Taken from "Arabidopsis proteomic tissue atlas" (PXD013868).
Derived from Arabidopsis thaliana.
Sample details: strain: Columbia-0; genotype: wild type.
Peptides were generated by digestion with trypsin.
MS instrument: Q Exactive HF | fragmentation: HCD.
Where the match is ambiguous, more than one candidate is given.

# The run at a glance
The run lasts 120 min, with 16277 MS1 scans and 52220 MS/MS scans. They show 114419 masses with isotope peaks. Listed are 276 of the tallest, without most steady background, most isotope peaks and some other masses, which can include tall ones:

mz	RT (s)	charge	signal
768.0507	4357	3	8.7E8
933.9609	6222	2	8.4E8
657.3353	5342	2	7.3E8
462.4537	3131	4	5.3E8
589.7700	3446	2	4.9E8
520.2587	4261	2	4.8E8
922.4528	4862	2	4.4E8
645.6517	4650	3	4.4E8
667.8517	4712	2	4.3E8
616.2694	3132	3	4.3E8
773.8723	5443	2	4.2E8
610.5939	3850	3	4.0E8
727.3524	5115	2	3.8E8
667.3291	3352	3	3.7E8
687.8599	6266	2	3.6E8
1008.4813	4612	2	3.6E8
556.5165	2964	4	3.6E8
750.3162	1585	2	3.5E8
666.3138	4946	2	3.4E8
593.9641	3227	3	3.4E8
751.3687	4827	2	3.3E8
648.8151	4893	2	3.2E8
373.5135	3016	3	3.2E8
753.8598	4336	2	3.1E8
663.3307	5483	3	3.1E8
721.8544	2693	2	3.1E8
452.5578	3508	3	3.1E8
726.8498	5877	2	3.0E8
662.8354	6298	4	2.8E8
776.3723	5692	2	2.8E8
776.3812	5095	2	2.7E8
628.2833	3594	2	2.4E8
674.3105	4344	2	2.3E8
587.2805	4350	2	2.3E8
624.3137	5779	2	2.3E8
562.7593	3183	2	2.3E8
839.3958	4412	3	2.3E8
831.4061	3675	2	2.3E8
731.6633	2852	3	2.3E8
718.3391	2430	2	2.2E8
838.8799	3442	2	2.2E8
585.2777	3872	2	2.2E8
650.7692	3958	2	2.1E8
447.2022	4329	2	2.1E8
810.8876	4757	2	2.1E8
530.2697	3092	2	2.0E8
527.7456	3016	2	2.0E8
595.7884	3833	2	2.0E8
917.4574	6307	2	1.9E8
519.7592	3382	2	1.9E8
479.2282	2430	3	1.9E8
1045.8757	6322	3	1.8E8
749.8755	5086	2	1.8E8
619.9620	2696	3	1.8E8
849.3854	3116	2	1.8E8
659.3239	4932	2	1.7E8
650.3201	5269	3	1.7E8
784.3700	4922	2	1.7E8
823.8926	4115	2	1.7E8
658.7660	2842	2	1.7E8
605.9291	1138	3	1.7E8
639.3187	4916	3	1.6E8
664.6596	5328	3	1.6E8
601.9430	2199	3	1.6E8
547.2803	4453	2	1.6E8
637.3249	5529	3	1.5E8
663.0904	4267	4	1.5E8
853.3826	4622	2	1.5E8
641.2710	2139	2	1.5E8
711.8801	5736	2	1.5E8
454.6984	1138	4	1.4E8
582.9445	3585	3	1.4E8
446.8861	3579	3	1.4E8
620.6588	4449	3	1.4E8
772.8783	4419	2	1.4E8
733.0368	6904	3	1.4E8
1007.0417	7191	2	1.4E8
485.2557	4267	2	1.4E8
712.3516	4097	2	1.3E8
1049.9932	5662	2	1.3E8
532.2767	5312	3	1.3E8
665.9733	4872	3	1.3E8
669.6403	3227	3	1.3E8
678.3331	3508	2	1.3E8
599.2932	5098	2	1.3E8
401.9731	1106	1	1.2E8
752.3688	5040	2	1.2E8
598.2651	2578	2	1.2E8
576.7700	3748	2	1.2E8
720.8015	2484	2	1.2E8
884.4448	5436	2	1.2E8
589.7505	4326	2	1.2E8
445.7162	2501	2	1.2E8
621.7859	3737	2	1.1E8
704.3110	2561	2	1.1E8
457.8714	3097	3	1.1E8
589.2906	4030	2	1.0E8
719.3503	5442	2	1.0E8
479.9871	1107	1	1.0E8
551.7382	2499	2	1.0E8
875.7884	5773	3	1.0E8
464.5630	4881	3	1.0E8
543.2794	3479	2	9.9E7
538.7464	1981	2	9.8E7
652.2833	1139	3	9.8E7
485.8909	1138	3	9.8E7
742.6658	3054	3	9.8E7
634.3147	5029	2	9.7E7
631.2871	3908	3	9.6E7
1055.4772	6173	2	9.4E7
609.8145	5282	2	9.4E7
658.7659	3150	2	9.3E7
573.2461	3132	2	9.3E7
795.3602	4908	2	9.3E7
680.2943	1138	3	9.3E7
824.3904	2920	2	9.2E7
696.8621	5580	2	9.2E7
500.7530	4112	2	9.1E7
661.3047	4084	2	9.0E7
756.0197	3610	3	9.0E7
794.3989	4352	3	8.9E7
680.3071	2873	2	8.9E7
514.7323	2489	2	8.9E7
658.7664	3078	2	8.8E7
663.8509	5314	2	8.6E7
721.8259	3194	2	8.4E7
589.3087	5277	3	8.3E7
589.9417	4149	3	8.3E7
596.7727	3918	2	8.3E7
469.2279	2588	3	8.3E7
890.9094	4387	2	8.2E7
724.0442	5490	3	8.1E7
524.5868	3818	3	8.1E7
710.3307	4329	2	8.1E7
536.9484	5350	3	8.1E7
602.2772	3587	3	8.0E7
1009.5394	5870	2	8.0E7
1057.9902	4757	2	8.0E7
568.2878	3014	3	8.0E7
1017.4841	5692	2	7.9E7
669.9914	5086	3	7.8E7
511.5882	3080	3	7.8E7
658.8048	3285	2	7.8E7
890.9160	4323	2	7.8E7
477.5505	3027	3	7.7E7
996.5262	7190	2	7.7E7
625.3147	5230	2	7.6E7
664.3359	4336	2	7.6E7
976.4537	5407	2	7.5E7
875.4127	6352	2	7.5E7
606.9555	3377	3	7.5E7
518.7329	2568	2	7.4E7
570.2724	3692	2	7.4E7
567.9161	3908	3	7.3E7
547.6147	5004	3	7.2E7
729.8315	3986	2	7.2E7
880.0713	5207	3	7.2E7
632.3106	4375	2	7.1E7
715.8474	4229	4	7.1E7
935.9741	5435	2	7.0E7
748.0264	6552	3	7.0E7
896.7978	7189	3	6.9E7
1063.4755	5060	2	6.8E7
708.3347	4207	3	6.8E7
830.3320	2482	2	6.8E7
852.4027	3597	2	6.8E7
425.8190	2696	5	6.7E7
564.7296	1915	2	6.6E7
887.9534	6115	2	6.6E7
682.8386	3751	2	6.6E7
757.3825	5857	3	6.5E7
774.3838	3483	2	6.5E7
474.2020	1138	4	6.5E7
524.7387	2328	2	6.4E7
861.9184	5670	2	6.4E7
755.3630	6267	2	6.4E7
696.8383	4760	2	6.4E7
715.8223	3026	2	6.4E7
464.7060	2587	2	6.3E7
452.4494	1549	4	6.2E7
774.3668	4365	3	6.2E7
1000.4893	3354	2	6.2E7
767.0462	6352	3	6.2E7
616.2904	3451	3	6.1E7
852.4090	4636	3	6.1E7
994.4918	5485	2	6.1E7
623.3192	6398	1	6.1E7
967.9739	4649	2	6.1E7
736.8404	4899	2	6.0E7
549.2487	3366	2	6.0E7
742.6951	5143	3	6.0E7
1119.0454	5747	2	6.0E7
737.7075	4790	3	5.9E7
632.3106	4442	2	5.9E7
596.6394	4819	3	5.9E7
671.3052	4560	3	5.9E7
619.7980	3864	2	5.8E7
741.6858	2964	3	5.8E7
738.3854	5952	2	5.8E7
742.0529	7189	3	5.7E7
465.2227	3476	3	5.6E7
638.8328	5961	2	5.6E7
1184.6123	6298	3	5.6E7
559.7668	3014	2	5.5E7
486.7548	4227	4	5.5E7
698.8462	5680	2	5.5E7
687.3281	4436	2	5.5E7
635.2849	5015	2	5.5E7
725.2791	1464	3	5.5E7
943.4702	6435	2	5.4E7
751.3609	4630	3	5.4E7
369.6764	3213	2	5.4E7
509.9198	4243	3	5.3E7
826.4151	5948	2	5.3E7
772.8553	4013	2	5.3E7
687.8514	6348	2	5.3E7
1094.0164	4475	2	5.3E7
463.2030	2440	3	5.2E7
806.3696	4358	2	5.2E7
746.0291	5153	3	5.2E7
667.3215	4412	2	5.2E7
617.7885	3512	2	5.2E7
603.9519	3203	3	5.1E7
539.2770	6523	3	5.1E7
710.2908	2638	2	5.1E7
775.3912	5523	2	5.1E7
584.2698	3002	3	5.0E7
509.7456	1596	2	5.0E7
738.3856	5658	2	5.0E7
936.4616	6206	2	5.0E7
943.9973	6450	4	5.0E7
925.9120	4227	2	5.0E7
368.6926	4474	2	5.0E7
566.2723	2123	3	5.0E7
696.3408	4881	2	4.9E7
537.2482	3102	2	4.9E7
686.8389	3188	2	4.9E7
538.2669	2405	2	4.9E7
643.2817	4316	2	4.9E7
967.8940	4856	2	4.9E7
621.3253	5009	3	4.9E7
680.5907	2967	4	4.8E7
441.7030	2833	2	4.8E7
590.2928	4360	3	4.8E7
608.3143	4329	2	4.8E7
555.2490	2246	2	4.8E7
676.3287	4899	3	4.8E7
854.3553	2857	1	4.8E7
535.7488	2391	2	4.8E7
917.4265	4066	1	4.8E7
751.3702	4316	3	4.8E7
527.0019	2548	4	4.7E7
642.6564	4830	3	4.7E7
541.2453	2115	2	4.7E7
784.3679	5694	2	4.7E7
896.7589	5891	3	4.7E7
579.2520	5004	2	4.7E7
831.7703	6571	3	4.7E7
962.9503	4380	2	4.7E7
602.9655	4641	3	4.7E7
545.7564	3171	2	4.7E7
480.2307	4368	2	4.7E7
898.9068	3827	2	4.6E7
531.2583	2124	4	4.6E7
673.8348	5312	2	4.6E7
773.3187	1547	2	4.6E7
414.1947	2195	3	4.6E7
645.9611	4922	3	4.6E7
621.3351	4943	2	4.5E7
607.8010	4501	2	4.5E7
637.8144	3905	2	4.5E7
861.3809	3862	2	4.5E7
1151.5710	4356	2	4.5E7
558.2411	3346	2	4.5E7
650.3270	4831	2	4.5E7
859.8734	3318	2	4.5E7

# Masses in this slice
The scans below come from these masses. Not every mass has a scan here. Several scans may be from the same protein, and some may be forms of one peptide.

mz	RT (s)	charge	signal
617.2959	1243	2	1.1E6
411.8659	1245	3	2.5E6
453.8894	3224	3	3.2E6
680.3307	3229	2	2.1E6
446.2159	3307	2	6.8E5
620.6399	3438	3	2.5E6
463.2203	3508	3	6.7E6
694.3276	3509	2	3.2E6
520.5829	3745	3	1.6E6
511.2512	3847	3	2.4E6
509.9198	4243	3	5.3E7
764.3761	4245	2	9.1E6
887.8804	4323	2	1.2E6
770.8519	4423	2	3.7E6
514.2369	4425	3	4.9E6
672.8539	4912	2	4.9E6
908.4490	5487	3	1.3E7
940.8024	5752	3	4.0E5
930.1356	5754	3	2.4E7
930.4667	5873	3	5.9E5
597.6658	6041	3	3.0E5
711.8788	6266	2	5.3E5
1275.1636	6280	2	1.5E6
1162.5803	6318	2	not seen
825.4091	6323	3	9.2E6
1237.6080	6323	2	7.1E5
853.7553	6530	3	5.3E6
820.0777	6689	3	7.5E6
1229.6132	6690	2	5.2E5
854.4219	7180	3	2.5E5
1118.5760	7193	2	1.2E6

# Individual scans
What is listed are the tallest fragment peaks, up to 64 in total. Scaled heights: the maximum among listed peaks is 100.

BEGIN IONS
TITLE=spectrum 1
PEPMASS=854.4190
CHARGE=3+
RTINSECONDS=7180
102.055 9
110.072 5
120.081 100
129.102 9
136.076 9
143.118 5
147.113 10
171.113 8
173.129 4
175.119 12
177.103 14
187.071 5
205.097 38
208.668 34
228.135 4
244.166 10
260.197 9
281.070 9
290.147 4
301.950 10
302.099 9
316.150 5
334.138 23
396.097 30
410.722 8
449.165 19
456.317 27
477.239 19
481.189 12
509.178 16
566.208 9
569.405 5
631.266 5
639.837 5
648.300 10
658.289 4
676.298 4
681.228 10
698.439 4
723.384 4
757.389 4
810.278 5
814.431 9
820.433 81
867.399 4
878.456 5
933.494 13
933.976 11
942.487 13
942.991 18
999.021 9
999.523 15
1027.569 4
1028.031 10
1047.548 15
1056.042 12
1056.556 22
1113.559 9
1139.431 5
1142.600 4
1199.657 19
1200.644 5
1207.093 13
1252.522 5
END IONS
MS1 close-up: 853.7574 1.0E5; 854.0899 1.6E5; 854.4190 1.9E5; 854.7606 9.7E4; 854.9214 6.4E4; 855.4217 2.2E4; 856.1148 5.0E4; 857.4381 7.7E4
Annotation: 175.12 y1 | 477.24 y5 | 723.38 y7 | 820.43 y8 | 410.72 y8^2 | 1047.55 y10 | 757.39 y14^2 | 878.46 y16^2 | 942.49 y17^2 | 999.02 y18^2 | 1056.04 y20^2 | 1113.56 y21^2 | 205.10 b2 | 334.14 b3 | 449.17 b4 | 676.30 b7 | 933.49 y17-18^2 | 933.98 y17-17^2 | 658.29 b7-18 | 177.10 a2 | 648.30 a7 | 143.12 int. GI-28 | 171.11 int. GI | 187.07 int. GE | 228.14 int. NI | 302.10 int. GED | 102.06 immonium E | 110.07 immonium H | 120.08 immonium F | 942.99 y17^2 iso1 | 999.52 y18^2 iso1
Suggested sequence: FGEDGGIQELLESHNIPFVGTGSR at M+2
Certainty: high, 90%
Also possible: FGEDGGIQ(deam)ELLESHNIPFVGTGSR at M+1 (very low, 5%)
Source protein: D-alanine-D-alanine ligase family (At3g08840, A0A1I9LPE3)

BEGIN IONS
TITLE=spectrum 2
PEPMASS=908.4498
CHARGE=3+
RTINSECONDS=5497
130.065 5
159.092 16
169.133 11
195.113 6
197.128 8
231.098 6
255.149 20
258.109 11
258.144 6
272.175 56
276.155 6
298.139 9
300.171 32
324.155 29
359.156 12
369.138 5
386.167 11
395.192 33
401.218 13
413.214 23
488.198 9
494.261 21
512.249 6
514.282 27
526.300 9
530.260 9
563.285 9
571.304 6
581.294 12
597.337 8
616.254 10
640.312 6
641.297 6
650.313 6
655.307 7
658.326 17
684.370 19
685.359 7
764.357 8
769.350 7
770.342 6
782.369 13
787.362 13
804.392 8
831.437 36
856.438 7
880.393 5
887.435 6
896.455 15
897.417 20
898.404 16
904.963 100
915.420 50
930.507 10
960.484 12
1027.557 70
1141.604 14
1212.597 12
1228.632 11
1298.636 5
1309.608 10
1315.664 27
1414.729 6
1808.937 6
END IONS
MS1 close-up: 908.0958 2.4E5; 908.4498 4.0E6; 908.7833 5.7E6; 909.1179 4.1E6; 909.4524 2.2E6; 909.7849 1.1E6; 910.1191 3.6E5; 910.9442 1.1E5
Annotation: 276.16 y2 | 413.21 y3 | 526.30 y4 | 597.34 y5 | 684.37 y6 | 831.44 y7 | 930.51 y8 | 1027.56 y9 | 514.28 y9^2 | 1141.60 y10 | 571.30 y10^2 | 1228.63 y11 | 1315.66 y12 | 1414.73 y13 | 856.44 y16^2 | 1808.94 y17 | 904.96 y17^2 | 1212.60 y22^2 | 300.17 b2 | 401.22 b3 | 530.26 b4 | 658.33 b5 | 787.36 b6 | 915.42 b7 | 1309.61 b11 | 258.14 y2-18 | 1298.64 y12-17 | 896.46 y17-17^2 | 960.48 y18-17^2 | 512.25 b4-18 | 640.31 b5-18 | 641.30 b5-17 | 769.35 b6-18 | 770.34 b6-17 | 897.42 b7-18 | 898.40 b7-17 | 272.18 a2 | 169.13 int. PV-28 | 195.11 int. PP | 197.13 int. PV | 231.10 int. TE | 258.11 int. EQ | 298.14 int. PEA | 324.16 int. PPE | 359.16 int. TEQ | 386.17 int. QEQ | 395.19 int. PPEA | 488.20 int. TEQE | 494.26 int. PPEAV | 581.29 int. PPEAVS | 159.09 immonium W
Suggested sequence: WLTEQEQPPEAVSSNPVFSALHEK
Certainty: very high, 99%
Source protein: Succinate dehydrogenase assembly factor 2, mitochondrial (SDHAF2, Q9FI44)

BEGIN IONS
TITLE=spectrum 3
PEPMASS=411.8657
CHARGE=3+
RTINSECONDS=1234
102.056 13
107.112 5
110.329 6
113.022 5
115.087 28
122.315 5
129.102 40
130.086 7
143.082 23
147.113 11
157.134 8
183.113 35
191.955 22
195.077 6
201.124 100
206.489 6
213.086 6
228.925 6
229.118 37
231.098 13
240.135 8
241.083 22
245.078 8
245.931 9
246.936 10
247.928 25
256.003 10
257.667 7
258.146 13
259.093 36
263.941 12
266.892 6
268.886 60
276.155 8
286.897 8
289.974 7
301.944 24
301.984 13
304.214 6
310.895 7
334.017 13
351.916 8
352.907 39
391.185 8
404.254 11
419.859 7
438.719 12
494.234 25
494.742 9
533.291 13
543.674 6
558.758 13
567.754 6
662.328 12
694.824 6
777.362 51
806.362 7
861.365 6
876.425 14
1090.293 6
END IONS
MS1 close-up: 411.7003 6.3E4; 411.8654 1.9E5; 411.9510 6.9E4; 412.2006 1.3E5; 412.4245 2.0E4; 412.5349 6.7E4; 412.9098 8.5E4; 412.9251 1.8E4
Annotation: 147.11 y1 | 276.16 y2 | 404.25 y3 | 533.29 y4 | 662.33 y5 | 777.36 y6 | 876.43 y7 | 438.72 y7^2 | 567.75 y9^2 | 229.12 b2 | 129.10 y1-18 | 130.09 y1-17 | 258.15 y2-18 | 494.23 y8-18^2 | 558.76 y9-18^2 | 201.12 a2 | 102.06 immonium E
Suggested sequence: VEEVDEEKEK
Certainty: very high, 99%
Source protein: Heat shock protein 90-2 (HSP90-2, P55737) (or a close relative)

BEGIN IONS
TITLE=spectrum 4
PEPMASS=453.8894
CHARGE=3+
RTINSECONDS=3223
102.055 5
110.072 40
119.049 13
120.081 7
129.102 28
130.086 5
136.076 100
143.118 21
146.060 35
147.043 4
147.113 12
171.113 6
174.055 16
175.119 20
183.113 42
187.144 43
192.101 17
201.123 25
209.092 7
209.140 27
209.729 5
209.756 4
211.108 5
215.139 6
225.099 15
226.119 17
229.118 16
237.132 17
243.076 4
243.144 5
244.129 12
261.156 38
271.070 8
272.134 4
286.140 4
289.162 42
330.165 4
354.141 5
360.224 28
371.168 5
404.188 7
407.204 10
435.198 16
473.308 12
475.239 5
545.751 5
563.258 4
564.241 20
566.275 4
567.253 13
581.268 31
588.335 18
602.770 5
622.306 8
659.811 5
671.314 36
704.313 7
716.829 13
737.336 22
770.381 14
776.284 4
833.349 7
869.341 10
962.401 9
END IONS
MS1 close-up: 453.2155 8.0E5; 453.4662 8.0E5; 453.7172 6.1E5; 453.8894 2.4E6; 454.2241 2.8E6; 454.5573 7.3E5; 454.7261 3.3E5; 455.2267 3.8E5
Annotation: 147.11 y1 | 261.16 y2 | 360.22 y3 | 473.31 y4 | 588.34 y5 | 566.28 y9^2 | 229.12 b2 | 129.10 y1-18 | 130.09 y1-17 | 243.14 y2-18 | 244.13 y2-17 | 211.11 b2-18 | 435.20 b4-18 | 564.24 b5-18 | 869.34 b7-18 | 102.06 a1 | 201.12 a2 | 354.14 int. SHE | 110.07 immonium H
Suggested sequence: EVSHEW(kyn)DLVNK
Certainty: high, 90%
Source protein: Heat shock protein 90-2 (HSP90-2, P55737) (or a close relative)

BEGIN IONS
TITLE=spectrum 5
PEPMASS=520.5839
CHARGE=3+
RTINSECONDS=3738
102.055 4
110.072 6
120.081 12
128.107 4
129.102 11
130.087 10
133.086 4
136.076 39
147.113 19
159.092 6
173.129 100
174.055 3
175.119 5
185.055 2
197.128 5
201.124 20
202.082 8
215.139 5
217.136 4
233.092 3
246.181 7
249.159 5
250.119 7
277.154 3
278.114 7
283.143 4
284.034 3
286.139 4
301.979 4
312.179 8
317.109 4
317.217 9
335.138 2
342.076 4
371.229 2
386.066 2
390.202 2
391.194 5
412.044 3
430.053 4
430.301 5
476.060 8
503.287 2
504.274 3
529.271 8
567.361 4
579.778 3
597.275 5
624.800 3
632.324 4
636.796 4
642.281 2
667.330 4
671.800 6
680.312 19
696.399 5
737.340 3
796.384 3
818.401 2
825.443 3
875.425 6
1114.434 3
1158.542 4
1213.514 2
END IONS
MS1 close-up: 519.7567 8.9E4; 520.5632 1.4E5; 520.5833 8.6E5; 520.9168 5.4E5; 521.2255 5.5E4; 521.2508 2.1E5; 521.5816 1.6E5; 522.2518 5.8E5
Annotation: 147.11 y1 | 246.18 y2 | 317.22 y3 | 430.30 y4 | 567.36 y5 | 696.40 y6 | 825.44 y7 | 1158.54 y9 | 579.78 y9^2 | 636.80 y10^2 | 680.31 y11^2 | 201.12 b2 | 129.10 y1-18 | 130.09 y1-17 | 671.80 y11-17^2 | 173.13 a2 | 202.08 int. SN | 317.11 int. SND | 102.06 immonium E | 110.07 immonium H | 159.09 immonium W
Suggested sequence: SLSNDW(diox)EEHLAVK
Certainty: high, 90%
Source protein: Heat shock protein 90-2 (HSP90-2, P55737) (or a close relative)

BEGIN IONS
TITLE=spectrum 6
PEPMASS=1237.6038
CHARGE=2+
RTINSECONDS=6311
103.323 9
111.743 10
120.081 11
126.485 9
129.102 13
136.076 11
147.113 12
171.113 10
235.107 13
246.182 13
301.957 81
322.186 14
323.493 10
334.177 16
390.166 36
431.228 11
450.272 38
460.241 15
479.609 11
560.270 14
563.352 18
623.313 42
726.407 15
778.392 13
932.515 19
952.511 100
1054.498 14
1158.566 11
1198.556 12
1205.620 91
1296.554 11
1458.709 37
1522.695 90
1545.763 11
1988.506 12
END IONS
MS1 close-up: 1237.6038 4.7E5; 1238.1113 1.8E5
Annotation: 147.11 y1 | 246.18 y2 | 450.27 y4 | 563.35 y5 | 726.41 y6 | 952.51 y8 | 778.39 b6 | 1296.55 b10 | 1522.70 b12 | 129.10 y1-18 | 1458.71 b12-64 | 334.18 int. YLG | 390.17 int. PEY | 560.27 int. PEYLG | 120.08 immonium F | 136.08 immonium Y
Suggested sequence: RVFIM(ox)DNC(cam)EDIIPEYLGFVK
Certainty: high, 90%
Source protein: Heat shock protein 90-2 (HSP90-2, P55737) (or a close relative)

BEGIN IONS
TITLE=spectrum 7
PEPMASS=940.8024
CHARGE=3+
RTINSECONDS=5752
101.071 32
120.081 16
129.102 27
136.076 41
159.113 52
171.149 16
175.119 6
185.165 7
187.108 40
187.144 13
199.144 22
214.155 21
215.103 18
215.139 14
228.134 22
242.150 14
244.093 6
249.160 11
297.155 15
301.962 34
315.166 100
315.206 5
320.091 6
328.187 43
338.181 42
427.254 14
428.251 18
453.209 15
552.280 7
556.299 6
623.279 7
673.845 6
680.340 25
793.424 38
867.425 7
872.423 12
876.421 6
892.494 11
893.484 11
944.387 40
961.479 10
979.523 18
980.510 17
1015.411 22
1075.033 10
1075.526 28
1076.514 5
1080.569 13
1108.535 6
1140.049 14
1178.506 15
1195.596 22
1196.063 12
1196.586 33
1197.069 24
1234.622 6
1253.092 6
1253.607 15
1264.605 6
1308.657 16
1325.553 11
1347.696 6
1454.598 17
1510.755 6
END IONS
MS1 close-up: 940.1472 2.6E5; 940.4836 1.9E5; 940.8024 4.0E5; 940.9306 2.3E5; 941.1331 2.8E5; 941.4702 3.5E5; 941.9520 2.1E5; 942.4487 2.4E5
Annotation: 1264.61 y10 | 1075.53 y18^2 | 1140.05 y19^2 | 1197.07 y20^2 | 1253.61 y21^2 | 187.11 b2 | 315.17 b3 | 428.25 b4 | 129.10 y1-18 | 297.16 b3-18 | 159.11 a2 | 101.07 immonium Q
Suggested sequence: SVQINETTDLNELVEKEPW(diox)LSSEK
Certainty: very low, 35%
Source protein: ATP-citrate synthase alpha chain protein 1 (ACLA-1, Q9SGY2), if the peptide is right

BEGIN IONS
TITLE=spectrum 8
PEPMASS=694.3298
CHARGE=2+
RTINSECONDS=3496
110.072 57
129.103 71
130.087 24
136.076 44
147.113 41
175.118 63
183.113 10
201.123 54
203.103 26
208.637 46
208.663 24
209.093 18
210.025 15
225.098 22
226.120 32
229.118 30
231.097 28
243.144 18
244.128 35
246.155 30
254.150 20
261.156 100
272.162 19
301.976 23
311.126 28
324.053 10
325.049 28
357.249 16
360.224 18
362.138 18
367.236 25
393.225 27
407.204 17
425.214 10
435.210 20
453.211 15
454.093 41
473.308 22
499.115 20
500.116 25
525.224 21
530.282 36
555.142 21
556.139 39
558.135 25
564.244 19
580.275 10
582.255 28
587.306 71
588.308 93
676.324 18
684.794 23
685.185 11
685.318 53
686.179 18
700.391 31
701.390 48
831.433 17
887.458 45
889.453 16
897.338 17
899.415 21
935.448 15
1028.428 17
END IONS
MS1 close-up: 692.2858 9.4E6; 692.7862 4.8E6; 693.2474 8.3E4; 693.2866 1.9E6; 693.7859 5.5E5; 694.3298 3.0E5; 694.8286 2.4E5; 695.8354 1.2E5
Relative to scan 4, this peptide measures about 28.00 Da heavier. Shared peaks include scan 4's b2, y1, y2, y3 and y4. Moved by the same mass, divided by the ion's charge: that scan's y9^2 to 580.28.
Annotation: 147.11 y1 | 261.16 y2 | 360.22 y3 | 473.31 y4 | 935.45 y7 | 580.28 y9^2 | 229.12 b2 | 453.21 b4 | 582.26 b5 | 1028.43 b8 | 129.10 y1-18 | 130.09 y1-17 | 243.14 y2-18 | 244.13 y2-17 | 897.34 b7-18 | 201.12 a2 | 425.21 a4 | 685.32 prec-18^2 | 110.07 immonium H
Suggested sequence: EVSHEW(diox)DLVNK
Certainty: high, 90%
Source protein: Heat shock protein 90-2 (HSP90-2, P55737) (or a close relative)

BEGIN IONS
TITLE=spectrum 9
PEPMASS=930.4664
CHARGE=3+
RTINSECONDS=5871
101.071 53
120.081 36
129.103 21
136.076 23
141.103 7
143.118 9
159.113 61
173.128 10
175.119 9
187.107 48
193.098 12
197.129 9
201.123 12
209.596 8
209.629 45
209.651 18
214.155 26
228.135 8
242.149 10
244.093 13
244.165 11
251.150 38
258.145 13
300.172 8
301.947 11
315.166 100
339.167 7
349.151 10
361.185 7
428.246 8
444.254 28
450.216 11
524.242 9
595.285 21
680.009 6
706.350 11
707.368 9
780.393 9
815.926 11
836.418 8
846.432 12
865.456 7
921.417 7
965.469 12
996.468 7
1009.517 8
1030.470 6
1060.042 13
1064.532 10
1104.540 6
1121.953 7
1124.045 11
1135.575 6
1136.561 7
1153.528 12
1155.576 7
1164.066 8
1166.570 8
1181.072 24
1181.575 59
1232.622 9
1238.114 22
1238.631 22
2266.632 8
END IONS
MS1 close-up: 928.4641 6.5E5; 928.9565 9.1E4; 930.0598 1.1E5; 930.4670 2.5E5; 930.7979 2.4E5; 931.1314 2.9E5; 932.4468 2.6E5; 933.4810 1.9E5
Annotation: 450.22 y4 | 846.43 y7 | 1232.62 y10 | 1009.52 y17^2 | 1060.04 y18^2 | 1181.58 y20^2 | 1238.11 y21^2 | 187.11 b2 | 315.17 b3 | 428.25 b4 | 129.10 y1-18 | 258.15 y2-18 | 836.42 y14-17^2 | 159.11 a2 | 101.07 immonium Q
Suggested sequence: SVQINETTDLN(deam)ELVEKEPWLSSEK
Certainty: moderate, 70%
Also possible: SVQIN(deam)ETTDLNELVEKEPWLSSEK (very low, 10%)
Source protein: ATP-citrate synthase alpha chain protein 1 (ACLA-1, Q9SGY2), if the peptide is right

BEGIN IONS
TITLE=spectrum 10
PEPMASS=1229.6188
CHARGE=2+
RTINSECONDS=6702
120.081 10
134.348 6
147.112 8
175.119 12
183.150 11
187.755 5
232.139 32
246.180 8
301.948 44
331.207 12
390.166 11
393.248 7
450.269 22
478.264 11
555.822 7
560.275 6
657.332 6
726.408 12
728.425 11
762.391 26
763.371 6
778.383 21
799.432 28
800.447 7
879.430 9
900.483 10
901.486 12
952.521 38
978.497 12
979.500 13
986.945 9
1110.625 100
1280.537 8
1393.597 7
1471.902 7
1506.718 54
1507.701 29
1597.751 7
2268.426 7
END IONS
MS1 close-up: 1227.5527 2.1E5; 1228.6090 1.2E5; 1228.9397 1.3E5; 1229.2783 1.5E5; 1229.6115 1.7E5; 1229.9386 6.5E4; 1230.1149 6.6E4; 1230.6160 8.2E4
Compared with scan 6, the neutral mass is about 15.97 Da lighter. Shared peaks include that scan's y1, y2, y4, y6 and y8. Shifted by that mass: that scan's b12 to 1506.72.
Annotation: 147.11 y1 | 246.18 y2 | 393.25 y3 | 450.27 y4 | 726.41 y6 | 952.52 y8 | 762.39 b6 | 1280.54 b10 | 1393.60 b11 | 1506.72 b12 | 390.17 int. PEY | 120.08 immonium F
Suggested sequence: RVFIMDNC(cam)EDIIPEYLGFVK
Certainty: high, 90%
Source protein: Heat shock protein 90-2 (HSP90-2, P55737) (or a close relative)

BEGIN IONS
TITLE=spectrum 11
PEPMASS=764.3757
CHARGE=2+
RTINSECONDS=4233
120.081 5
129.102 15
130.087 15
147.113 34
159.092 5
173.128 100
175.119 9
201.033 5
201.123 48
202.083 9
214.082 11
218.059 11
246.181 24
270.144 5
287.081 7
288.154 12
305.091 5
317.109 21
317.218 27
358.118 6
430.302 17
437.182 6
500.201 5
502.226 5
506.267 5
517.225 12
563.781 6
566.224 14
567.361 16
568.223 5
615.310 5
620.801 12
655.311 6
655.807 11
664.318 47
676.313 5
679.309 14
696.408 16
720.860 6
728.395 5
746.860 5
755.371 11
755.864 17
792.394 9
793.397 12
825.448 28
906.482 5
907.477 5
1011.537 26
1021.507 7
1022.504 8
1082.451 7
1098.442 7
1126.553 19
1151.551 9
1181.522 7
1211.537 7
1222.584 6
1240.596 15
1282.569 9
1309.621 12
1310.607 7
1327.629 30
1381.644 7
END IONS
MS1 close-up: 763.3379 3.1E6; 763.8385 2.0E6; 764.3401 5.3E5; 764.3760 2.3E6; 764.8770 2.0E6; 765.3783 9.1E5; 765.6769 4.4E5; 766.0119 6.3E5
Against scan 5, this peptide measures about 31.99 Da lighter. The peaks in common include scan 5's b2, y1, y2, y3, y4, y5, y6 and y7. Shifted by that mass, divided by the ion's charge: scan 5's y9 to 1126.55, y9^2 to 563.78, y10^2 to 620.80, y11^2 to 664.32.
Annotation: 147.11 y1 | 246.18 y2 | 317.22 y3 | 430.30 y4 | 567.36 y5 | 696.41 y6 | 825.45 y7 | 506.27 y8^2 | 1126.55 y9 | 563.78 y9^2 | 1240.60 y10 | 620.80 y10^2 | 1327.63 y11 | 664.32 y11^2 | 720.86 y12^2 | 201.12 b2 | 288.15 b3 | 517.23 b5 | 1098.44 b9 | 1211.54 b10 | 1282.57 b11 | 1381.64 b12 | 129.10 y1-18 | 130.09 y1-17 | 1222.58 y10-18 | 1309.62 y11-18 | 1310.61 y11-17 | 655.31 y11-18^2 | 655.81 y11-17^2 | 270.14 b3-18 | 500.20 b5-17 | 173.13 a2 | 755.37 prec-18^2 | 755.86 prec-17^2 | 202.08 int. SN | 317.11 int. SND | 159.09 immonium W
Suggested sequence: SLSNDWEEHLAVK
Certainty: very high, 99%
Source protein: Heat shock protein 90-2 (HSP90-2, P55737) (or a close relative)
Probable second peptide in the scan: GC(cam)SAEDLLLEM(ox)DR [z=2] - 175.12 y1 | 218.06 b2 | 305.09 b3 | 437.18 y3 | 566.22 y4 | 679.31 y5 | 792.39 y6

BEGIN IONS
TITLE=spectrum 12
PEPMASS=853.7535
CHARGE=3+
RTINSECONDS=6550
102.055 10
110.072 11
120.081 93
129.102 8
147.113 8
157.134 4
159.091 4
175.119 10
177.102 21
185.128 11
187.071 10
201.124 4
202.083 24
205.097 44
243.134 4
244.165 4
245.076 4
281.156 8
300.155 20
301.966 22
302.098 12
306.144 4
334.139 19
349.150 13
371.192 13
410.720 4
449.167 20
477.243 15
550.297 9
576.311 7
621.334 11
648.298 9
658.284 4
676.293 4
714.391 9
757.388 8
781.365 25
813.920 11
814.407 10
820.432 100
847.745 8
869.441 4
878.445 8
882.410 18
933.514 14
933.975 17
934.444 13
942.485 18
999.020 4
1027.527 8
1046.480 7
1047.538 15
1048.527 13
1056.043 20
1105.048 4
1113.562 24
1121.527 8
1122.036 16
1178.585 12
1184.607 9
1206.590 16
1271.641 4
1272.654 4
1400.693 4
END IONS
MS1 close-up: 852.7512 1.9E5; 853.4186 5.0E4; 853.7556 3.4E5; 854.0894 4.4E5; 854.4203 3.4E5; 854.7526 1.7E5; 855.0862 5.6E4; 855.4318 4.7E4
Annotation: 175.12 y1 | 477.24 y5 | 576.31 y6 | 820.43 y8 | 410.72 y8^2 | 933.51 y9 | 1184.61 y11 | 1271.64 y12 | 1400.69 y13 | 757.39 y14^2 | 813.92 y15^2 | 878.45 y16^2 | 942.49 y17^2 | 999.02 y18^2 | 1027.53 y19^2 | 1056.04 y20^2 | 1113.56 y21^2 | 1206.59 y23^2 | 205.10 b2 | 334.14 b3 | 449.17 b4 | 676.29 b7 | 1046.48 b10 | 869.44 y16-18^2 | 933.98 y17-17^2 | 1105.05 y21-17^2 | 658.28 b7-18 | 177.10 a2 | 306.14 a3 | 648.30 a7 | 847.75 prec-18^3 | 187.07 int. GE | 243.13 int. EL | 245.08 int. ED | 302.10 int. GED | 371.19 int. IQE | 102.06 immonium E | 110.07 immonium H | 120.08 immonium F | 1272.65 y12 iso1
Suggested sequence: FGEDGGIQELLESHNIPFVGTGSR
Certainty: very high, 99%
Source protein: D-alanine-D-alanine ligase family (At3g08840, A0A1I9LPE3)

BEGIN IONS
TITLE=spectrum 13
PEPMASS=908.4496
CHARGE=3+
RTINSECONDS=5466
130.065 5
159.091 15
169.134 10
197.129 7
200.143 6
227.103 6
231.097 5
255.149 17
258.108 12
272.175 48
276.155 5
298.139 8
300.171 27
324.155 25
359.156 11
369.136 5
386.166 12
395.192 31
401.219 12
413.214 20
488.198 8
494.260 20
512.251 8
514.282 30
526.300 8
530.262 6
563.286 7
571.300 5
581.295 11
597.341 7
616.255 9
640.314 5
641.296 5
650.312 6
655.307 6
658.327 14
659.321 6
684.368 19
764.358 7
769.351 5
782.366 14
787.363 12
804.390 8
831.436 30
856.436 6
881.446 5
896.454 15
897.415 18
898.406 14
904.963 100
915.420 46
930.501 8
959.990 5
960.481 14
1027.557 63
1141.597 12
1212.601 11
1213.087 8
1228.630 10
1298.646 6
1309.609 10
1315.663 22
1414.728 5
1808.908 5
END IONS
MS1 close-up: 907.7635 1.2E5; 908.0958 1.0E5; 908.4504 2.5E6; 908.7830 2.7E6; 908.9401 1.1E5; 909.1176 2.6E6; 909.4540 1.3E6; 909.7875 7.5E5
The same precursor as scan 2. The peaks in common include that scan's y10, y10^2, y11, y12, y13, y16^2, y17 and y17^2.
Annotation: 276.16 y2 | 413.21 y3 | 526.30 y4 | 597.34 y5 | 684.37 y6 | 831.44 y7 | 930.50 y8 | 1027.56 y9 | 514.28 y9^2 | 1141.60 y10 | 571.30 y10^2 | 1228.63 y11 | 1315.66 y12 | 1414.73 y13 | 856.44 y16^2 | 1808.91 y17 | 904.96 y17^2 | 300.17 b2 | 401.22 b3 | 530.26 b4 | 787.36 b6 | 915.42 b7 | 1309.61 b11 | 1298.65 y12-17 | 896.45 y17-17^2 | 959.99 y18-18^2 | 960.48 y18-17^2 | 512.25 b4-18 | 640.31 b5-18 | 641.30 b5-17 | 769.35 b6-18 | 897.42 b7-18 | 272.18 a2 | 169.13 int. PV-28 | 197.13 int. PV | 227.10 int. PE | 231.10 int. TE | 258.11 int. EQ | 298.14 int. PEA | 324.16 int. PPE | 359.16 int. TEQ | 386.17 int. QEQ | 395.19 int. PPEA | 488.20 int. TEQE | 494.26 int. PPEAV | 581.30 int. PPEAVS | 159.09 immonium W
Suggested sequence: WLTEQEQPPEAVSSNPVFSALHEK
Certainty: very high, 99%
Source protein: Succinate dehydrogenase assembly factor 2, mitochondrial (SDHAF2, Q9FI44)

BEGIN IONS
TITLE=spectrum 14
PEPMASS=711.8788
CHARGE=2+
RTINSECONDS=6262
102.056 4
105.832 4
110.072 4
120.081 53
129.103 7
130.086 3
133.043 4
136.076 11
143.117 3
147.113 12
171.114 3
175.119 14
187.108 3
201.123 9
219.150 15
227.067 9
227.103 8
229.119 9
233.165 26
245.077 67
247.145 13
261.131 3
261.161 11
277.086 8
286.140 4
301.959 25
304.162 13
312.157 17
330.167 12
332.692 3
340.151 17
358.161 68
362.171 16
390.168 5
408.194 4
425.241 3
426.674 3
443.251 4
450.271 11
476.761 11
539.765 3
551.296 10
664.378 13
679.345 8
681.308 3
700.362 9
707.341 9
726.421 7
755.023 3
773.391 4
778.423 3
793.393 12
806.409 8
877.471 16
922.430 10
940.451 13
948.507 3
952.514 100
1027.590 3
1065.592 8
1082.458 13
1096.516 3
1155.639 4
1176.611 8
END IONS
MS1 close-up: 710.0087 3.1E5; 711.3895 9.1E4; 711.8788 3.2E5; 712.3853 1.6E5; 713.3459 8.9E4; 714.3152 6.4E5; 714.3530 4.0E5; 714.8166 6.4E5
Compared with scan 10, this peptide measures about 1035.48 Da lighter. Shared peaks include that scan's y1, y4, y6 and y8.
Annotation: 147.11 y1 | 450.27 y4 | 726.42 y6 | 952.51 y8 | 476.76 y8^2 | 1065.59 y9 | 245.08 b2 | 358.16 b3 | 129.10 y1-18 | 130.09 y1-17 | 227.07 b2-18 | 340.15 b3-18 | 102.06 a1 | 330.17 a3 | 143.12 int. LG-28 | 171.11 int. LG | 201.12 int. DI-28 | 219.15 int. FV-28 | 227.10 int. PE | 229.12 int. DI | 247.15 int. FV | 390.17 int. PEY | 707.34 int. PEYLGF | 120.08 immonium F | 136.08 immonium Y
Suggested sequence: EDIIPEYLGFVK
Certainty: very high, 99%
Source protein: Heat shock protein 90-2 (HSP90-2, P55737) (or a close relative)

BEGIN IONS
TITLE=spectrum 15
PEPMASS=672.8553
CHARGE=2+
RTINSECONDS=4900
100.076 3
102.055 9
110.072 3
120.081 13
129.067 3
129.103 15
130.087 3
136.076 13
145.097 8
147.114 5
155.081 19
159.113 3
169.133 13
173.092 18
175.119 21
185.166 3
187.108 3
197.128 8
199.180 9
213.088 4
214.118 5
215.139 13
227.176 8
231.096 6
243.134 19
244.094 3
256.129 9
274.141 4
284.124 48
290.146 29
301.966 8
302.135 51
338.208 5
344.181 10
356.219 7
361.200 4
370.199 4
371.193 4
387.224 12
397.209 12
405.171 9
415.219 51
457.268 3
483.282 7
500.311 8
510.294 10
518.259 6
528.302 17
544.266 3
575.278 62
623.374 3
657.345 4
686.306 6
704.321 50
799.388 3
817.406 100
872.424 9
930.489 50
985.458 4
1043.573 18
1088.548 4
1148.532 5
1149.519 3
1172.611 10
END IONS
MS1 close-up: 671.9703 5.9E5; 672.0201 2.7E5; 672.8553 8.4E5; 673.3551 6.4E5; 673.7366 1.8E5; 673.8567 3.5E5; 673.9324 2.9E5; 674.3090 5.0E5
Annotation: 175.12 y1 | 290.15 y2 | 405.17 y3 | 518.26 y4 | 575.28 y5 | 704.32 y6 | 817.41 y7 | 930.49 y8 | 1043.57 y9 | 1172.61 y10 | 173.09 b2 | 302.14 b3 | 415.22 b4 | 528.30 b5 | 686.31 y6-18 | 799.39 y7-18 | 155.08 b2-18 | 284.12 b3-18 | 397.21 b4-18 | 510.29 b5-18 | 623.37 b6-18 | 145.10 a2 | 274.14 a3 | 387.22 a4 | 500.31 a5 | 199.18 int. LI-28 | 213.09 int. TE-18 | 215.14 int. EL-28 | 227.18 int. LI | 231.10 int. TE | 243.13 int. EL | 338.21 int. ELI-18 | 344.18 int. TEL | 356.22 int. ELI | 457.27 int. TELI | 102.06 immonium E
Suggested sequence: ATELILEGIDDR
Certainty: very high, 99%
Source protein: D-alanine-D-alanine ligase family (At3g08840, A0A1I9LPE3)

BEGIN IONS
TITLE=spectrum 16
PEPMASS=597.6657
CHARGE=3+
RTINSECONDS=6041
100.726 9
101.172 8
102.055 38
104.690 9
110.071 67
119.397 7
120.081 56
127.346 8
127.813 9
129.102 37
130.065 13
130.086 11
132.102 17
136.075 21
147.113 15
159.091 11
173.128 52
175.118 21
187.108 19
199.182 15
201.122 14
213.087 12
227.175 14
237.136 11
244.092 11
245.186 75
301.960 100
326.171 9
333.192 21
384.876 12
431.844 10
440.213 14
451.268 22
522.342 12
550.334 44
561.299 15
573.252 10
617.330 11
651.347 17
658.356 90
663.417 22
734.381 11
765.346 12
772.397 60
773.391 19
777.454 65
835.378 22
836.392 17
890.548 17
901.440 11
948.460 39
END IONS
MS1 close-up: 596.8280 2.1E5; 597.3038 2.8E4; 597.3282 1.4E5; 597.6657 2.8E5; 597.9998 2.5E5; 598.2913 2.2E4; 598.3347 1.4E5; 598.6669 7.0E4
Annotation: 147.11 y1 | 333.19 y2 | 561.30 y4 | 658.36 y5 | 772.40 y6 | 901.44 y7 | 201.12 b2 | 451.27 b4 | 550.33 b5 | 663.42 b6 | 777.45 b7 | 890.55 b8 | 129.10 y1-18 | 130.09 y1-17 | 173.13 a2 | 522.34 a5 | 199.18 int. LI-28 | 213.09 int. PD | 227.18 int. LI | 237.14 int. HV | 244.09 int. EN | 326.17 int. PDL | 440.21 int. NPDL | 102.06 immonium E | 110.07 immonium H | 159.09 immonium W
Suggested sequence: SLIHVLNLENPDLWK
Certainty: very high, 99%
Source protein: Succinate dehydrogenase assembly factor 2, mitochondrial (SDHAF2, Q9FI44)

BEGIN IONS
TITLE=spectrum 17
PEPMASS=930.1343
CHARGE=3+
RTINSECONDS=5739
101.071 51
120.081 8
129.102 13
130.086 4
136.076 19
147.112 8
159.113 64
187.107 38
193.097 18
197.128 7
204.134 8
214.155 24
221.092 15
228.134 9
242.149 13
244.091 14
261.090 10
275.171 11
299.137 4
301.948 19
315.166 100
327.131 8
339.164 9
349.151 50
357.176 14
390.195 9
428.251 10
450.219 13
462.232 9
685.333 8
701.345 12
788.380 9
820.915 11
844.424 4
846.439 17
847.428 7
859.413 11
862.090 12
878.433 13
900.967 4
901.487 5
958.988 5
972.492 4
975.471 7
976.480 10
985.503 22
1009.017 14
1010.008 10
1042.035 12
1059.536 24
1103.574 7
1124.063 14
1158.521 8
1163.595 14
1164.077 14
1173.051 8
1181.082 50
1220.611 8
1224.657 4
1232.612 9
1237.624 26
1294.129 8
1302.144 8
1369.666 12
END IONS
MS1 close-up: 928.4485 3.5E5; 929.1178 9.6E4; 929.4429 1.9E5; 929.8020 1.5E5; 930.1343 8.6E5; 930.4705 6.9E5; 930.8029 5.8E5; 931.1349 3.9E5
Annotation: 147.11 y1 | 450.22 y4 | 846.44 y7 | 975.47 y8 | 1103.57 y9 | 1232.61 y10 | 844.42 y14^2 | 900.97 y15^2 | 1009.02 y17^2 | 1059.54 y18^2 | 1124.06 y19^2 | 1181.08 y20^2 | 1237.62 y21^2 | 187.11 b2 | 315.17 b3 | 428.25 b4 | 129.10 y1-18 | 130.09 y1-17 | 159.11 a2 | 214.16 int. QI-28 | 228.13 int. VQ | 242.15 int. QI | 244.09 int. NE | 339.16 int. INE-18 | 357.18 int. INE | 101.07 immonium Q
Suggested sequence: SVQINETTDLNELVEKEPWLSSEK
Certainty: very high, 99%
Source protein: ATP-citrate synthase alpha chain protein 1 (ACLA-1, Q9SGY2)

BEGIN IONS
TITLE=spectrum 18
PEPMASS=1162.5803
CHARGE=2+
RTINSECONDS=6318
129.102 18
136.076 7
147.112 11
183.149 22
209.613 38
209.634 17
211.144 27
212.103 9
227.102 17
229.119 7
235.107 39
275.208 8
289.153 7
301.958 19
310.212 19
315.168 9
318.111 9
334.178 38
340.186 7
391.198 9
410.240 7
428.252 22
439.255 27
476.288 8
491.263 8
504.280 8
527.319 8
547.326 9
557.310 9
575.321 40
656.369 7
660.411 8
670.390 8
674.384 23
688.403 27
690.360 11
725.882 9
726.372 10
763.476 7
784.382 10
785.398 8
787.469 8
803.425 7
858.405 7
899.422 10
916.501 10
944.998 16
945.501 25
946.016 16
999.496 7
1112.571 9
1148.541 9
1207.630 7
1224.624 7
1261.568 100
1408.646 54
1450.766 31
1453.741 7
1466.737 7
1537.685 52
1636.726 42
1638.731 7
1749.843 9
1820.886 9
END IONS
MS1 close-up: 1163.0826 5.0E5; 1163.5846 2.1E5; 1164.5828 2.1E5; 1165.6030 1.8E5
Annotation: 147.11 y1 | 491.26 y4 | 690.36 y6 | 1261.57 y11 | 1408.65 y12 | 1537.69 y13 | 1636.73 y14 | 1749.84 y15 | 1820.89 y16 | 504.28 b5 | 575.32 b6 | 688.40 b7 | 787.47 b8 | 916.50 b9 | 129.10 y1-18 | 557.31 b6-18 | 670.39 b7-18 | 476.29 a5 | 547.33 a6 | 660.41 a7 | 315.17 int. SGVA | 391.20 int. FSGV
Suggested sequence: IFSGVALVEFPTEEDAQNVMK
Certainty: high, 90%
Source protein: La protein 1 (LA1, Q93ZV7)

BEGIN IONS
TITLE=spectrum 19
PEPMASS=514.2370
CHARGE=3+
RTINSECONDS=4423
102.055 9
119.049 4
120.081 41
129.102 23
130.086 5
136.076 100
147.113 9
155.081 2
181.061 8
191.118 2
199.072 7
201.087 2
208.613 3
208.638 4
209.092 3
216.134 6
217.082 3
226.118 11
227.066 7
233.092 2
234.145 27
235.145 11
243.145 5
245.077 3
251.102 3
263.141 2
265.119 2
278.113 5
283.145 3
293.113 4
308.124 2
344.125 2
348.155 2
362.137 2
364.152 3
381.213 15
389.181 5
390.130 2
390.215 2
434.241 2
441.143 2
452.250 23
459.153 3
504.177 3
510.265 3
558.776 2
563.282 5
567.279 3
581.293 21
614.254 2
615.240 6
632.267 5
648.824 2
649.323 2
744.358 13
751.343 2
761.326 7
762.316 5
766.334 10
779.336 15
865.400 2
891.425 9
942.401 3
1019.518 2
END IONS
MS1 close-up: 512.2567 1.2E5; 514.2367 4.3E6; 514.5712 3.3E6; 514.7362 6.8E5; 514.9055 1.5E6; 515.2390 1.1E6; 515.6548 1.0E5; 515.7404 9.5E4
Annotation: 147.11 y1 | 234.15 y2 | 381.21 y3 | 452.25 y4 | 581.29 y5 | 744.36 y6 | 891.43 y7 | 1019.52 y8 | 510.27 y8^2 | 567.28 y9^2 | 245.08 b2 | 129.10 y1-18 | 130.09 y1-17 | 216.13 y2-18 | 434.24 y4-18 | 563.28 y5-18 | 558.78 y9-17^2 | 227.07 b2-18 | 390.13 b3-18 | 504.18 b4-18 | 632.27 b5-18 | 779.34 b6-18 | 942.40 b7-18 | 102.06 a1 | 217.08 a2 | 201.09 int. EA | 243.15 int. NK | 265.12 int. YE-28 | 278.11 int. YN | 293.11 int. YE | 348.16 int. EAF | 364.15 int. YEA | 390.22 int. NKF | 120.08 immonium F | 136.08 immonium Y
Suggested sequence: EDYNKFYEAFSK
Certainty: very high, 99%
Source protein: Heat shock protein 90-2 (HSP90-2, P55737) (or a close relative)

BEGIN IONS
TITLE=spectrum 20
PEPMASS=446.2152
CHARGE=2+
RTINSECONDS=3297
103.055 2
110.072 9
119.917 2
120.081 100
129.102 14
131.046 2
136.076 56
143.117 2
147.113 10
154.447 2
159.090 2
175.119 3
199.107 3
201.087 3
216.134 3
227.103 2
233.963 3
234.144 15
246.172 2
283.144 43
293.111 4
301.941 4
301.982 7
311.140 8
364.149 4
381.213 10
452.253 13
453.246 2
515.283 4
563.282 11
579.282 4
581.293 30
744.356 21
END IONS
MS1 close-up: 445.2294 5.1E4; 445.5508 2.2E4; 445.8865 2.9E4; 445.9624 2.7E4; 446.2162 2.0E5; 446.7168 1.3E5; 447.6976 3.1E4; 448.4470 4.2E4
Against scan 19, this peptide measures about 649.27 Da lighter. Recurring here: scan 19's y1, y2, y3, y4, y5 and y6.
Annotation: 147.11 y1 | 234.14 y2 | 381.21 y3 | 452.25 y4 | 581.29 y5 | 744.36 y6 | 311.14 b2 | 129.10 y1-18 | 216.13 y2-18 | 563.28 y5-18 | 283.14 a2 | 201.09 int. EA | 293.11 int. YE | 364.15 int. YEA | 120.08 immonium F | 136.08 immonium Y
Suggested sequence: FYEAFSK
Certainty: very high, 99%
Source protein: Heat shock protein 90-2 (HSP90-2, P55737) (or a close relative)

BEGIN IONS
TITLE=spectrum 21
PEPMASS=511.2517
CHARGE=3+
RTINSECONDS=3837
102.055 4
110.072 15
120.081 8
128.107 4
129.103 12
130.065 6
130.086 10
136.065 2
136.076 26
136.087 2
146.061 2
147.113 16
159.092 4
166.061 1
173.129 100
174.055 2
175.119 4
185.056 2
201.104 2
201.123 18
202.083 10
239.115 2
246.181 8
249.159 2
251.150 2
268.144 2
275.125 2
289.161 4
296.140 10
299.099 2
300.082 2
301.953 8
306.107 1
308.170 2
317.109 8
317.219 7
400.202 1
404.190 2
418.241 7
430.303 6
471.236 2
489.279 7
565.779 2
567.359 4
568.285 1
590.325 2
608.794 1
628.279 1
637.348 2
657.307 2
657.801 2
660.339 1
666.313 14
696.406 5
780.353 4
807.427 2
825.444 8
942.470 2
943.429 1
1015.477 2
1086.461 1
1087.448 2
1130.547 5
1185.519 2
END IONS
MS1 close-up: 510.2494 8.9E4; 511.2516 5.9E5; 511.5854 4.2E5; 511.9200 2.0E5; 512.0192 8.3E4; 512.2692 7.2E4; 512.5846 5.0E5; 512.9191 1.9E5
Compared with scan 11, the neutral mass is about 4.00 Da heavier. Shared peaks include that scan's b2, y1, y2, y3, y4, y5, y6 and y7. Shifted by that mass, divided by the ion's charge: scan 11's y9 to 1130.55, y9^2 to 565.78, y11^2 to 666.31.
Annotation: 147.11 y1 | 246.18 y2 | 317.22 y3 | 430.30 y4 | 567.36 y5 | 696.41 y6 | 825.44 y7 | 1130.55 y9 | 565.78 y9^2 | 666.31 y11^2 | 201.12 b2 | 129.10 y1-18 | 130.09 y1-17 | 807.43 y7-18 | 657.31 y11-18^2 | 657.80 y11-17^2 | 173.13 a2 | 202.08 int. SN | 251.15 int. HL | 299.10 int. SND-18 | 306.11 int. DW(kyn) | 317.11 int. SND | 102.06 immonium E | 110.07 immonium H | 159.09 immonium W
Suggested sequence: SLSNDW(kyn)EEHLAVK
Certainty: high, 90%
Source protein: Heat shock protein 90-2 (HSP90-2, P55737) (or a close relative)

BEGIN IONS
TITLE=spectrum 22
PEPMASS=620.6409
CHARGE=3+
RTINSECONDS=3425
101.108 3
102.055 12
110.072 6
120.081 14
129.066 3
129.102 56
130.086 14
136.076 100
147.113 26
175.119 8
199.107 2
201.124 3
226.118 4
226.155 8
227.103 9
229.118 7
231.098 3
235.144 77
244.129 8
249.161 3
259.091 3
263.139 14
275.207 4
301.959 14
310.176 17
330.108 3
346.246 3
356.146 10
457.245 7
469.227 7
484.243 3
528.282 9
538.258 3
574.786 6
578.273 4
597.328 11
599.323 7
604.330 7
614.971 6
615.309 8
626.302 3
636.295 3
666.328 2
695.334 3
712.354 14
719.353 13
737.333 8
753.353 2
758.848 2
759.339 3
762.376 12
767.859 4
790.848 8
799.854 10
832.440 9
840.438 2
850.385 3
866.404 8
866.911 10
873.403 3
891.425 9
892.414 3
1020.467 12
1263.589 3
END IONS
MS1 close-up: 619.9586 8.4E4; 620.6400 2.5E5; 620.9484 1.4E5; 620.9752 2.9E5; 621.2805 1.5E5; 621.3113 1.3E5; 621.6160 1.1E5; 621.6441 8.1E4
Annotation: 147.11 y1 | 310.18 y2 | 457.25 y3 | 528.28 y4 | 599.32 y5 | 762.38 y6 | 891.43 y7 | 1020.47 y8 | 574.79 y9^2 | 1263.59 y10 | 753.35 y12^2 | 866.40 y14^2 | 226.16 b2 | 484.24 b4 | 597.33 b5 | 712.35 b6 | 840.44 b7 | 129.10 y1-18 | 130.09 y1-17 | 873.40 y7-18 | 695.33 b6-17 | 101.11 a1 | 614.97 prec-17^3 | 199.11 int. PE-28 | 201.12 int. IN(deam)-28 | 227.10 int. PE | 229.12 int. IN(deam) | 231.10 int. EE-28 | 244.13 int. N(deam)K | 259.09 int. EE | 356.15 int. PEE | 469.23 int. PEEI | 102.06 immonium E | 120.08 immonium F | 136.08 immonium Y | 615.31 prec-17^3 iso1 | 866.91 y14^2 iso1
Suggested sequence: KPEEIN(deam)KEEYAAFYK
Certainty: very high, 99%
Source protein: Heat shock protein 90-2 (HSP90-2, P55737) (or a close relative)

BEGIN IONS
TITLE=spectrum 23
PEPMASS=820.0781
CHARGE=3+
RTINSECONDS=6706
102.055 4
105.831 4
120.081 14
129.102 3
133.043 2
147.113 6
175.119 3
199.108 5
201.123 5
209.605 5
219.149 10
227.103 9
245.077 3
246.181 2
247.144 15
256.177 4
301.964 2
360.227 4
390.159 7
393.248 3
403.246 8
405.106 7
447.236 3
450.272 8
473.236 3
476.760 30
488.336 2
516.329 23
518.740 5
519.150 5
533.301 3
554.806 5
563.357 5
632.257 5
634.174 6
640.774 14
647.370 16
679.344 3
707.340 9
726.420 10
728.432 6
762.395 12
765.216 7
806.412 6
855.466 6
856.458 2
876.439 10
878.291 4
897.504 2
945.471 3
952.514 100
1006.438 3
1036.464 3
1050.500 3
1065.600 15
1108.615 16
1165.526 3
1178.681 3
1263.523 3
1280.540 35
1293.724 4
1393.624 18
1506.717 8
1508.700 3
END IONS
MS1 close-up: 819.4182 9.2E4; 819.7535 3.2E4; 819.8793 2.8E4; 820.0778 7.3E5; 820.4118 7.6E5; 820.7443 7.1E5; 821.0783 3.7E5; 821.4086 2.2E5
Same neutral mass as scan 10, at another charge and at about the same time. Shared peaks include scan 10's b11, b12, y1, y2, y3, y4, y6 and y8.
Annotation: 147.11 y1 | 246.18 y2 | 393.25 y3 | 450.27 y4 | 563.36 y5 | 726.42 y6 | 855.47 y7 | 952.51 y8 | 476.76 y8^2 | 1065.60 y9 | 533.30 y9^2 | 1178.68 y10 | 256.18 b2 | 403.25 b3 | 516.33 b4 | 647.37 b5 | 762.40 b6 | 876.44 b7 | 1036.46 b8 | 518.74 b8^2 | 1280.54 b10 | 640.77 b10^2 | 1393.62 b11 | 1506.72 b12 | 129.10 y1-18 | 120.08 b2-17^2 | 1263.52 b10-17 | 632.26 b10-17^2 | 488.34 a4 | 199.11 int. PE-28 | 219.15 int. VF-28 | 227.10 int. PE | 245.08 int. ED | 247.14 int. VF | 360.23 int. VFI | 405.11 int. C(cam)ED | 519.15 int. DNC(cam)E | 707.34 int. PEYLGF | 102.06 immonium E | 133.04 immonium C(cam)
Suggested sequence: RVFIMDNC(cam)EDIIPEYLGFVK
Certainty: very high, 99%
Source protein: Heat shock protein 90-2 (HSP90-2, P55737) (or a close relative)

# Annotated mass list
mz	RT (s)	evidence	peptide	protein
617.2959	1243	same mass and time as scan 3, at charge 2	VEEVDEEKEK	HSP90-2 (or a close relative)
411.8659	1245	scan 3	VEEVDEEKEK	HSP90-2 (or a close relative)
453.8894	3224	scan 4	EVSHEW(kyn)DLVNK	HSP90-2 (or a close relative)
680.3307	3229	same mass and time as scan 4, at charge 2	EVSHEW(kyn)DLVNK	HSP90-2 (or a close relative)
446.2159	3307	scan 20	FYEAFSK	HSP90-2 (or a close relative)
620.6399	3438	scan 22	KPEEIN(deam)KEEYAAFYK	HSP90-2 (or a close relative)
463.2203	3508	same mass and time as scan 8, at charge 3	EVSHEW(diox)DLVNK	HSP90-2 (or a close relative)
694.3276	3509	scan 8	EVSHEW(diox)DLVNK	HSP90-2 (or a close relative)
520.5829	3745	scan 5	SLSNDW(diox)EEHLAVK	HSP90-2 (or a close relative)
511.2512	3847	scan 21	SLSNDW(kyn)EEHLAVK	HSP90-2 (or a close relative)
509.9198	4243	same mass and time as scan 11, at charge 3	SLSNDWEEHLAVK	HSP90-2 (or a close relative)
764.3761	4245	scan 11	SLSNDWEEHLAVK	HSP90-2 (or a close relative)
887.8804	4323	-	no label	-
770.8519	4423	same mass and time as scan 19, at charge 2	EDYNKFYEAFSK	HSP90-2 (or a close relative)
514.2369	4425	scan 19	EDYNKFYEAFSK	HSP90-2 (or a close relative)
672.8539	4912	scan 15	ATELILEGIDDR	D-alanine-D-alanine ligase family (A0A1I9LPE3)
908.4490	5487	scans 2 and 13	WLTEQEQPPEAVSSNPVFSALHEK	SDHAF2
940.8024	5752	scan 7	SVQINETTDLNELVEKEPW(diox)LSSEK (only a guess)	ACLA-1, if the peptide is right
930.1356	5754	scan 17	SVQINETTDLNELVEKEPWLSSEK	ACLA-1
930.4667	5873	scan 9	SVQINETTDLN(deam)ELVEKEPWLSSEK (uncertain)	ACLA-1, if the peptide is right
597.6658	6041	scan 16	SLIHVLNLENPDLWK	SDHAF2
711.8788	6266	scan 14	EDIIPEYLGFVK	HSP90-2 (or a close relative)
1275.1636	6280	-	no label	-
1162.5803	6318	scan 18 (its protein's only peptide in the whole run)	IFSGVALVEFPTEEDAQNVMK	LA1 (rests on one peptide)
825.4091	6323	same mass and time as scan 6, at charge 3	RVFIM(ox)DNC(cam)EDIIPEYLGFVK	HSP90-2 (or a close relative)
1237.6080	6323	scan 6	RVFIM(ox)DNC(cam)EDIIPEYLGFVK	HSP90-2 (or a close relative)
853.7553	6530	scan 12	FGEDGGIQELLESHNIPFVGTGSR	D-alanine-D-alanine ligase family (A0A1I9LPE3)
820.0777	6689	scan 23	RVFIMDNC(cam)EDIIPEYLGFVK	HSP90-2 (or a close relative)
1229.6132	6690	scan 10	RVFIMDNC(cam)EDIIPEYLGFVK	HSP90-2 (or a close relative)
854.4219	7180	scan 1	FGEDGGIQELLESHNIPFVGTGSR at M+2	D-alanine-D-alanine ligase family (A0A1I9LPE3)
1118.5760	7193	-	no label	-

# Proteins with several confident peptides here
- Scans 1, 12 and 15: 2 peptides of D-alanine-D-alanine ligase family (At3g08840, A0A1I9LPE3). These scans cover residues 175-198 and 278-289 of its 949 residues.
- Scans 2, 13 and 16: 2 peptides of Succinate dehydrogenase assembly factor 2, mitochondrial (SDHAF2, Q9FI44). These scans cover residues 110-148 of its 188 residues.
- Scans 3, 4, 5, 6, 8, 10, 11, 14, 19, 20, 21, 22 and 23: 8 peptides of Heat shock protein 90-2 (HSP90-2, P55737). These scans cover residues 234-243, 253-263, 271-298, 338-357 and 403-414 of its 699 residues. Each could also come from a close relative.